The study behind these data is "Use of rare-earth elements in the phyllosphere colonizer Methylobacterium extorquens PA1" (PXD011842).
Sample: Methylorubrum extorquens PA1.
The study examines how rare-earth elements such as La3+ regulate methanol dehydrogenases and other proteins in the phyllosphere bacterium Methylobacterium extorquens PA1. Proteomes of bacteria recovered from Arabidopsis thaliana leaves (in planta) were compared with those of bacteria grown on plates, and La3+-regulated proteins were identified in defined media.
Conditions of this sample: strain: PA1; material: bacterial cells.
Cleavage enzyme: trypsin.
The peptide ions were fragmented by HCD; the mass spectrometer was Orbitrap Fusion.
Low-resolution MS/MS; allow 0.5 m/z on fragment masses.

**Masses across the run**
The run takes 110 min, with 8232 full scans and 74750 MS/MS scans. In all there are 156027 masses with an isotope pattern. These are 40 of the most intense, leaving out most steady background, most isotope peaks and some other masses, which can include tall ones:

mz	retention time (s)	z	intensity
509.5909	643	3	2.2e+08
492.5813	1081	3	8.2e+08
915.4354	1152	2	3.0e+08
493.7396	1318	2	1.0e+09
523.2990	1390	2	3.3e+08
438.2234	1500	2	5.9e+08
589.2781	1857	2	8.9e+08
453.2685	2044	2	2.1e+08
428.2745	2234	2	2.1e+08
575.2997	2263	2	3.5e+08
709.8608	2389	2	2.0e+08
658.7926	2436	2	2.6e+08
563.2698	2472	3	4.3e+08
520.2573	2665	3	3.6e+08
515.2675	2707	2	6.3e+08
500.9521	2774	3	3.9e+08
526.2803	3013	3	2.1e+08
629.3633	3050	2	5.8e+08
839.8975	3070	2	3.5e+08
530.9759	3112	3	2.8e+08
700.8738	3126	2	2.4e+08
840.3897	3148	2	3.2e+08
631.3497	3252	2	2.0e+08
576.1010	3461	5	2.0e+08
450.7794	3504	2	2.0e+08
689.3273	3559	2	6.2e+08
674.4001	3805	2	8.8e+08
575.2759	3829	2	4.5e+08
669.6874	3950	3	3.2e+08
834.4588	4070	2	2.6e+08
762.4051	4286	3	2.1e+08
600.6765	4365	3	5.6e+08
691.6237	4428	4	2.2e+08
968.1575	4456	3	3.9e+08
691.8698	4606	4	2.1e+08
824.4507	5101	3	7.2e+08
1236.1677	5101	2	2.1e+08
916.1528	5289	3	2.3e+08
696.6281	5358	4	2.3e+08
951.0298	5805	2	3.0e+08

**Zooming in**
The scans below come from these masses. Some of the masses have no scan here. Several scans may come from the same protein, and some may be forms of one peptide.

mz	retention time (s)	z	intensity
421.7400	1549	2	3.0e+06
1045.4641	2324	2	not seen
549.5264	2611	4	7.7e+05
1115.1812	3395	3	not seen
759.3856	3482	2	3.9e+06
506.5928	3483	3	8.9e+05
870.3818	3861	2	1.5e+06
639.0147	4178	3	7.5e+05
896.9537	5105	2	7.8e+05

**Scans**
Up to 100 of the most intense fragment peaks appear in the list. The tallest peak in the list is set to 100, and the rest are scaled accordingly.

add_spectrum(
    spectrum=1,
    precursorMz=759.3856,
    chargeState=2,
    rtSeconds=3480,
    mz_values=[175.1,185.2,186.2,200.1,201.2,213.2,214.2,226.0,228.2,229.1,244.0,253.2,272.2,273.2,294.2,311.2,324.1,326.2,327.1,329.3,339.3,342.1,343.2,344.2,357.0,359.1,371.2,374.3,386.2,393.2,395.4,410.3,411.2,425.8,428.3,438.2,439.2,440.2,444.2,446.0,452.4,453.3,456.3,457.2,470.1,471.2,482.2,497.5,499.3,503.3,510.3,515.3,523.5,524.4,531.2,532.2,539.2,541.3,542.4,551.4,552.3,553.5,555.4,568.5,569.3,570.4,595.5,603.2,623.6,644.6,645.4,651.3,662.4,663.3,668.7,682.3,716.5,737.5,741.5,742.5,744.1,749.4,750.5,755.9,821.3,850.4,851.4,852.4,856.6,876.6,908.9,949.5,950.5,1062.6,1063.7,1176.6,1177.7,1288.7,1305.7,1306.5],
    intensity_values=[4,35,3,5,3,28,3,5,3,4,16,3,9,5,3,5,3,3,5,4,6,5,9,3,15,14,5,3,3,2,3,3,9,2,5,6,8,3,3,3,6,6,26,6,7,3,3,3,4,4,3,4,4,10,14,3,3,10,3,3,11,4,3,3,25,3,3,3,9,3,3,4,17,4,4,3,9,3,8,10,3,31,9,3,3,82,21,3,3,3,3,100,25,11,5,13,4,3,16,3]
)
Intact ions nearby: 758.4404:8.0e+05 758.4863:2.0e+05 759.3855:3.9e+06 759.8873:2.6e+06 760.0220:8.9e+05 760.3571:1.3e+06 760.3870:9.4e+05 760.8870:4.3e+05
Suggested sequence: LVENIVTSMGDSPR (confidence 0.99)
Protein: catalase (BK022_03485, A0A1S1P8Z5, Methylorubrum extorquens)
Fragment annotation: {"y1": 175.1, "a2": 185.2, "b2": 213.2, "y2": 272.2, "y3": 359.1, "a4": 428.3, "b4-NH3": 439.2, "b4-NH3 isotope": 440.2, "b4": 456.3, "y5": 531.2, "y5 isotope": 532.2, "a5": 541.3, "b5-H2O": 551.4, "b5-NH3": 552.3, "b5-NH3 isotope": 553.5, "b5": 569.3, "b5 isotope": 570.4, "y6": 662.4, "y6 isotope": 663.3, "a7": 741.5, "y7": 749.4, "y8": 850.4, "y8 isotope": 851.4, "b8": 856.6, "y9": 949.5, "y9 isotope": 950.5, "y10": 1062.6, "y10 isotope": 1063.7, "y11": 1176.6, "y11 isotope": 1177.7, "y12-NH3": 1288.7, "y12": 1305.7, "y12 isotope": 1306.5}

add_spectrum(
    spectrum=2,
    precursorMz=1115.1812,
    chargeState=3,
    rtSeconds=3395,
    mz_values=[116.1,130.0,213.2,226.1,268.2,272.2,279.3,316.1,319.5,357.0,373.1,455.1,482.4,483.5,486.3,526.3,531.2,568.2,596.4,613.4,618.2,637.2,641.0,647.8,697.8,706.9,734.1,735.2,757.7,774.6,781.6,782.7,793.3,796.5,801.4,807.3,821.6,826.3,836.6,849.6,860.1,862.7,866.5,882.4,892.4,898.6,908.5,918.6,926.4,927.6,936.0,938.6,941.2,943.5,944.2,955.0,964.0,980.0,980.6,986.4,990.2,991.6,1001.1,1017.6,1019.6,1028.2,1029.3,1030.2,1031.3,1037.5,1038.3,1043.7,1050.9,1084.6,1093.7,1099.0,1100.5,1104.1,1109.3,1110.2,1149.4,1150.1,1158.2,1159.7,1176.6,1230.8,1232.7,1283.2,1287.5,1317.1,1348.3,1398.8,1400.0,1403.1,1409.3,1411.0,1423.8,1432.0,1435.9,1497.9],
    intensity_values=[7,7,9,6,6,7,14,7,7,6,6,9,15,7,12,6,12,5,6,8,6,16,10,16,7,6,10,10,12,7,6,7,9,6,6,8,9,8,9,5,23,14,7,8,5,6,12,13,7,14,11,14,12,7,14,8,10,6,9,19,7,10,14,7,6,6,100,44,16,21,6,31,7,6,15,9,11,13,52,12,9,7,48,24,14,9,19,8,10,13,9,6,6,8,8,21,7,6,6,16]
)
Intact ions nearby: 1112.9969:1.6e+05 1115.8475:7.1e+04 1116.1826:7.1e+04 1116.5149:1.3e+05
Suggested sequence: TDGNHGAQVDYEPNSFGGPKQDPSFSEPPLR (confidence 0.90)
Protein: catalase (BK022_03485, A0A1S1P8Z5, Methylorubrum extorquens)
Fragment annotation: {"y4": 482.4, "b21(3+)": 734.1, "b15(2+)": 793.3, "y18(2+)": 980.6, "y27(3+)": 986.4, "y9 or y19(2+)": 1029.3, "y20(2+)": 1093.7, "b21(2+)": 1100.5, "prec-H2O(3+)": 1109.3, "b22(2+) or b11": 1158.2, "y22(2+)": 1232.7, "b12": 1287.5, "y13": 1497.9}

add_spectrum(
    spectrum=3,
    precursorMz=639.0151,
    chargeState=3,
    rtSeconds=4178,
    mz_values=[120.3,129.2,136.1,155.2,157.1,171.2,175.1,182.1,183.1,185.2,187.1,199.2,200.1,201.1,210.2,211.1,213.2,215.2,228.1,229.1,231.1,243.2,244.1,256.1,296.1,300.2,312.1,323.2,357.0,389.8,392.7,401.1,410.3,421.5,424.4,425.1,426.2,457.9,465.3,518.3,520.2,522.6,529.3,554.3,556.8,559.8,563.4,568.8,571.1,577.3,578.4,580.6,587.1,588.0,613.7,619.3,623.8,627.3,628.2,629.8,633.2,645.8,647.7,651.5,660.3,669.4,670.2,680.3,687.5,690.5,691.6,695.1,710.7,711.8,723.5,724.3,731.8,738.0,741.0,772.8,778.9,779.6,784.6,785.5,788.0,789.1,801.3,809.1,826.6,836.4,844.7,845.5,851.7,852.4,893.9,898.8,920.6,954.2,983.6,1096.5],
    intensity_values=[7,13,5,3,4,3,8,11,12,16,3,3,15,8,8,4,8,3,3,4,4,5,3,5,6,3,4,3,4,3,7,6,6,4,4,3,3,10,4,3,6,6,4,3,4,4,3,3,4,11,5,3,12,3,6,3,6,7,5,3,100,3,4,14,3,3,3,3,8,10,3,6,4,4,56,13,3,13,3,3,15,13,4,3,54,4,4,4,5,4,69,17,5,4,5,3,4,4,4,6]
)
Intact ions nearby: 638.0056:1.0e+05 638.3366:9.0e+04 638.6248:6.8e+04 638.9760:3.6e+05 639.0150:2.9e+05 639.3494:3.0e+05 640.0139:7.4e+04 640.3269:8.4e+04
Suggested sequence: QVIEGSEEEIPLFLRR (confidence 0.99)
Protein: Exodeoxyribonuclease V (TK0001_5661, A0A2N9AY23, Methylorubrum extorquens)
Fragment annotation: {"y1": 175.1, "a2": 200.1, "b2-H2O": 210.2, "b2": 228.1, "y7(2+) or y11-H2O(3+)": 457.9, "y9(2+)": 587.1, "prec-H2O(3+)": 633.2, "y10(2+)": 651.5, "y5-NH3": 687.5, "y12(2+)": 723.5, "y13-H2O(2+)": 778.9, "y13(2+)": 788.0, "y14(2+)": 844.7}

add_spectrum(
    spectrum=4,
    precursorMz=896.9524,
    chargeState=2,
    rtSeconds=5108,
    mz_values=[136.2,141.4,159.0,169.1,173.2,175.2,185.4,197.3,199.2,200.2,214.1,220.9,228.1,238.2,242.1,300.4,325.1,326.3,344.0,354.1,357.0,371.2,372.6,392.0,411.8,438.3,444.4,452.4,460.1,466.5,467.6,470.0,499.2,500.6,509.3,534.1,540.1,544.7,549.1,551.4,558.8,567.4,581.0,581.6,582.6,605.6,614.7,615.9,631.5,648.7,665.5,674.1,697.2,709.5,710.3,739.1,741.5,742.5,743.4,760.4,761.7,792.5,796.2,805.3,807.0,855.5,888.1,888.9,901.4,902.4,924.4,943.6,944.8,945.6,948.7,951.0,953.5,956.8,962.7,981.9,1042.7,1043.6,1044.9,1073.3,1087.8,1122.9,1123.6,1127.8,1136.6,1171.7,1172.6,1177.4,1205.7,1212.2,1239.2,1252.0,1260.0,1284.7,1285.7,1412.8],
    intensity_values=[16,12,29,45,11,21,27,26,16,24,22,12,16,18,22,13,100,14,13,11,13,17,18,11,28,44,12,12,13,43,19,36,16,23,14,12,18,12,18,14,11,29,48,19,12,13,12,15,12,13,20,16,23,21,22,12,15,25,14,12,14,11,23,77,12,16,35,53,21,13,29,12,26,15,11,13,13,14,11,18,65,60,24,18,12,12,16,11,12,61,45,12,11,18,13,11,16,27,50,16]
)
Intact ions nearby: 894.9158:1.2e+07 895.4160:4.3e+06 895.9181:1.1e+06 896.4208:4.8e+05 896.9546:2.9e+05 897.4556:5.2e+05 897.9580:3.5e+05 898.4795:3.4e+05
Suggested sequence: IAPVQLEFWQN(+0.98)GAYR (confidence 0.98)
Protein: Pyridoxine/pyridoxamine 5'-phosphate oxidase (pdxH, A0AAX3WD49, Methylorubrum extorquens)
Fragment annotation: {"immonium Y": 136.2, "immonium W": 159.0, "y1": 175.2, "b2": 185.4, "y4": 466.5, "b5": 509.3, "b6-NH3": 605.6, "y6": 709.5, "y13(2+)": 805.3, "prec-H2O(2+)": 888.1, "prec-NH3(2+)": 888.9, "y8": 1042.7, "y9": 1171.7, "y9 isotope": 1172.6, "y10": 1284.7, "y11": 1412.8}

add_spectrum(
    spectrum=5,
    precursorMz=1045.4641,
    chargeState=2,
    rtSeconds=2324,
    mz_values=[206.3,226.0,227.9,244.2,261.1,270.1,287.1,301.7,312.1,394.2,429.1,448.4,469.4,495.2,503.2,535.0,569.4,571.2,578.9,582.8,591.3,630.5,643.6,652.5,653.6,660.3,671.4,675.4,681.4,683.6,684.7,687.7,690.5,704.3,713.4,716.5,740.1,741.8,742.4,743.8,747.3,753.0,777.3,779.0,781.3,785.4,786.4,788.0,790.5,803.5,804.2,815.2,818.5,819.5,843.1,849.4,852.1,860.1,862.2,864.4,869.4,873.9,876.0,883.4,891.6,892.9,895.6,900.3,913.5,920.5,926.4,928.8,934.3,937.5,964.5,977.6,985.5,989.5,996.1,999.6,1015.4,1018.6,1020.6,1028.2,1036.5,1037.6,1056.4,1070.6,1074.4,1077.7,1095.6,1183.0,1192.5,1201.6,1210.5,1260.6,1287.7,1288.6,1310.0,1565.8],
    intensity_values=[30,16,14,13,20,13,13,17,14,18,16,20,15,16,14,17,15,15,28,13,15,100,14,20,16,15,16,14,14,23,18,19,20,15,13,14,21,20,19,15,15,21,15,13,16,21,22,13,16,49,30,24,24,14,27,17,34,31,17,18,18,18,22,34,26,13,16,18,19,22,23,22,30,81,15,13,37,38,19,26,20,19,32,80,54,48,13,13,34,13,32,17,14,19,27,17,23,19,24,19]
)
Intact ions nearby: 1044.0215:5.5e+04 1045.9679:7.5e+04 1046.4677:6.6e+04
Suggested sequence: TDGNHGAQVDYEPNSFGGPK (confidence 0.98)
Protein: catalase (BK022_03485, A0A1S1P8Z5, Methylorubrum extorquens)
Fragment annotation: {"y2": 244.2, "b8": 781.3, "y8": 803.5, "y16(2+)": 852.1, "y18(2+)": 937.5, "prec-H2O(2+)": 1036.5, "y10": 1095.6, "y11": 1210.5, "b12": 1287.7, "b12 isotope": 1288.6, "y15": 1565.8}

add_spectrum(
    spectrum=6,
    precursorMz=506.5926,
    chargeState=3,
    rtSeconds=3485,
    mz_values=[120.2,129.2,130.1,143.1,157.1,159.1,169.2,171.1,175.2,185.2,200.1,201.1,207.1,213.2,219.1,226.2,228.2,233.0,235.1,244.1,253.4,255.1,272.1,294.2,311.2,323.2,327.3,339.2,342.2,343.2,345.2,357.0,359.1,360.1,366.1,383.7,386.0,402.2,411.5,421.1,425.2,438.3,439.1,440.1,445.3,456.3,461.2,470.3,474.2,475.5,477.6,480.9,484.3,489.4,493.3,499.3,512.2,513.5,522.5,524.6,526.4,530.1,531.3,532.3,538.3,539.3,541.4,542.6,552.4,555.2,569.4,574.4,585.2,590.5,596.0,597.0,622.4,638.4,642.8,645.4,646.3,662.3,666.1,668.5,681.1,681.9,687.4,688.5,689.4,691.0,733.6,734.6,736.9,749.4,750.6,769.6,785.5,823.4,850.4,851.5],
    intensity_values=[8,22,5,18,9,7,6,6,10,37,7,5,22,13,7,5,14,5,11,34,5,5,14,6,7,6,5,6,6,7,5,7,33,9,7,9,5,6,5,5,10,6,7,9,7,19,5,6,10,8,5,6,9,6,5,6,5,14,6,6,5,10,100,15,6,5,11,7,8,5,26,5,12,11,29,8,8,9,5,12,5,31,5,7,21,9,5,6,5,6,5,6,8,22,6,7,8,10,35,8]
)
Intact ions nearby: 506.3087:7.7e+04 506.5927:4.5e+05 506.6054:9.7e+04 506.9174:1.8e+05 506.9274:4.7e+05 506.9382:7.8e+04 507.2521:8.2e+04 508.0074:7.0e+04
Same neutral mass as scan 1, at another charge and at about the same time. The peaks in common include scan 1's b5, y1, y2, y3, y5, y6, y7 and y8.
Suggested sequence: LVENIVTSMGDSPR (confidence 0.99)
Protein: catalase (BK022_03485, A0A1S1P8Z5, Methylorubrum extorquens)
Fragment annotation: {"y1-H2O": 157.1, "y1": 175.2, "a2": 185.2, "b2": 213.2, "y2-NH3": 255.1, "y2": 272.1, "y3": 359.1, "y3 isotope": 360.1, "b4-H2O": 438.3, "b4": 456.3, "y4": 474.2, "y5": 531.3, "y5 isotope": 532.3, "b5": 569.4, "y6": 662.3, "b6": 668.5, "y7": 749.4, "y8": 850.4, "y8 isotope": 851.5}

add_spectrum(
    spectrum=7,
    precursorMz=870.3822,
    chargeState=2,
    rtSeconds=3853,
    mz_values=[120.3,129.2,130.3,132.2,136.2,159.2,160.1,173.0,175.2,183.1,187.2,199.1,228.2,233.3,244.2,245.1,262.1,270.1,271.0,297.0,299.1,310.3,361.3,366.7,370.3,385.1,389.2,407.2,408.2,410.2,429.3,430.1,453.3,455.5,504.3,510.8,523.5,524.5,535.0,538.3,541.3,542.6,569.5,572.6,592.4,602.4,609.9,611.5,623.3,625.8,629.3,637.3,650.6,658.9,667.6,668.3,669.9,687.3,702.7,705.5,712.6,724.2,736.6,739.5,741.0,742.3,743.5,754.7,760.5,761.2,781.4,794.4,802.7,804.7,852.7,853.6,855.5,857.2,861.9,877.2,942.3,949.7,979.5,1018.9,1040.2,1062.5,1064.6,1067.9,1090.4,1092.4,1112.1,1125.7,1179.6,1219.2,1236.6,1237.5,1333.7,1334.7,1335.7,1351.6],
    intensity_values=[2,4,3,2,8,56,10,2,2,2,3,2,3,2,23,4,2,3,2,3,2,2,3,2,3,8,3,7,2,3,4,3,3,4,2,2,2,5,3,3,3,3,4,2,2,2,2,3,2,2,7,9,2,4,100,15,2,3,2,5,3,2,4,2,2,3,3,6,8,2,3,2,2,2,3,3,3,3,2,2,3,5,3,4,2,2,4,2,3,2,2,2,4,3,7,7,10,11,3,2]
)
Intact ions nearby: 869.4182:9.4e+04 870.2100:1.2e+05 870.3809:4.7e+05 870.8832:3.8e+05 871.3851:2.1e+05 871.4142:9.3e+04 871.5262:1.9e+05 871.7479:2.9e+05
Suggested sequence: YGWPGDDEDLYGQPK (confidence 0.99)
Protein: catalase (BK022_03485, A0A1S1P8Z5, Methylorubrum extorquens)
Fragment annotation: {"y1-H2O": 129.2, "immonium W": 159.2, "y2": 244.2, "b3-H2O": 389.2, "b3": 407.2, "b3 isotope": 408.2, "y4": 429.3, "b4": 504.3, "y5": 592.4, "y12(2+)": 667.6, "y6": 705.5, "y8": 949.7, "y9": 1064.6, "y10": 1179.6, "y11": 1236.6, "y12": 1333.7}

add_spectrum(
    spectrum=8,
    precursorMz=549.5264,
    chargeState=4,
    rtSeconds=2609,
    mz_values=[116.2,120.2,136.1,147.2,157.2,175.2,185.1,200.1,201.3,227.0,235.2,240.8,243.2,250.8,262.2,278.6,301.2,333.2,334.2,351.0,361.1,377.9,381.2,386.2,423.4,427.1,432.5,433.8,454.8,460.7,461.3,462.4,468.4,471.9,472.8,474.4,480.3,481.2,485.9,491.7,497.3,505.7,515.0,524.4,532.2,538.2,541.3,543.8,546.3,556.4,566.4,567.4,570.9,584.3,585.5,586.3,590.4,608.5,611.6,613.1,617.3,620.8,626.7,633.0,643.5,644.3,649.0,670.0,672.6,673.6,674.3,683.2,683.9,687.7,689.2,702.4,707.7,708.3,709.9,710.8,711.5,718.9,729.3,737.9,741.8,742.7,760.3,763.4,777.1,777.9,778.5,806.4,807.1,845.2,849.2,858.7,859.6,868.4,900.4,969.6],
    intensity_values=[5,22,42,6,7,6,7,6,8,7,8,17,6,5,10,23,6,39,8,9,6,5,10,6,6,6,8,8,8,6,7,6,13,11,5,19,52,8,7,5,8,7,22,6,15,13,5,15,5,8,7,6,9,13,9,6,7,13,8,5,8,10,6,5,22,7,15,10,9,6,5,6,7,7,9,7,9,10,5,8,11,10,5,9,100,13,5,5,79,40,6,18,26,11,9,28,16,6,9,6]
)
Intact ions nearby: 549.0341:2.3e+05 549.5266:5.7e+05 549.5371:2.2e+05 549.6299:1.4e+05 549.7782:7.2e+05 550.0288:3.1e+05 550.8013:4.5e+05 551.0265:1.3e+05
Suggested sequence: SRGPVSPVTREEADAYFASR (confidence 0.99)
Protein: Pyridoxine/pyridoxamine 5'-phosphate oxidase (pdxH, A0AAX3WD49, Methylorubrum extorquens)
Fragment annotation: {"immonium F": 120.2, "immonium Y": 136.1, "y1": 175.2, "y2": 262.2, "b3": 301.2, "y3": 333.2, "b4-NH3": 381.2, "y4": 480.3, "y4 isotope": 481.2, "b5": 497.3, "y14(3+)": 538.2, "b6-H2O": 566.4, "b6": 584.3, "y5": 643.5, "y5 isotope": 644.3, "b13(2+)": 683.9, "y12(2+)": 708.3, "b14(2+)": 741.8, "b15(2+)": 777.1, "y14(2+)": 806.4, "b16(2+)": 858.7, "y8": 900.4}

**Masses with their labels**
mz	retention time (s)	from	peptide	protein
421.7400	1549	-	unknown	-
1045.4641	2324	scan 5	TDGNHGAQVDYEPNSFGGPK	catalase (A0A1S1P8Z5)
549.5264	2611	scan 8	SRGPVSPVTREEADAYFASR	pdxH
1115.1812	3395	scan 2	TDGNHGAQVDYEPNSFGGPKQDPSFSEPPLR	catalase (A0A1S1P8Z5)
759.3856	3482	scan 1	LVENIVTSMGDSPR	catalase (A0A1S1P8Z5)
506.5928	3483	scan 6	LVENIVTSMGDSPR	catalase (A0A1S1P8Z5)
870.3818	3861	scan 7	YGWPGDDEDLYGQPK	catalase (A0A1S1P8Z5)
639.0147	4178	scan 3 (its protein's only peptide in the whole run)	QVIEGSEEEIPLFLRR	Exodeoxyribonuclease V (A0A2N9AY23) (rests on one peptide)
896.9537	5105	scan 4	IAPVQLEFWQN(+0.98)GAYR	pdxH

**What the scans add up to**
- Scans 1, 2, 5, 6 and 7: 4 peptides of catalase (BK022_03485, A0A1S1P8Z5, Methylorubrum extorquens). These scans cover residues 375-405, 413-427 and 442-455 of its 490 residues.
- Scans 4 and 8: 2 peptides of Pyridoxine/pyridoxamine 5'-phosphate oxidase (pdxH, A0AAX3WD49, Methylorubrum extorquens). These scans cover residues 110-129 and 179-193 of its 214 residues.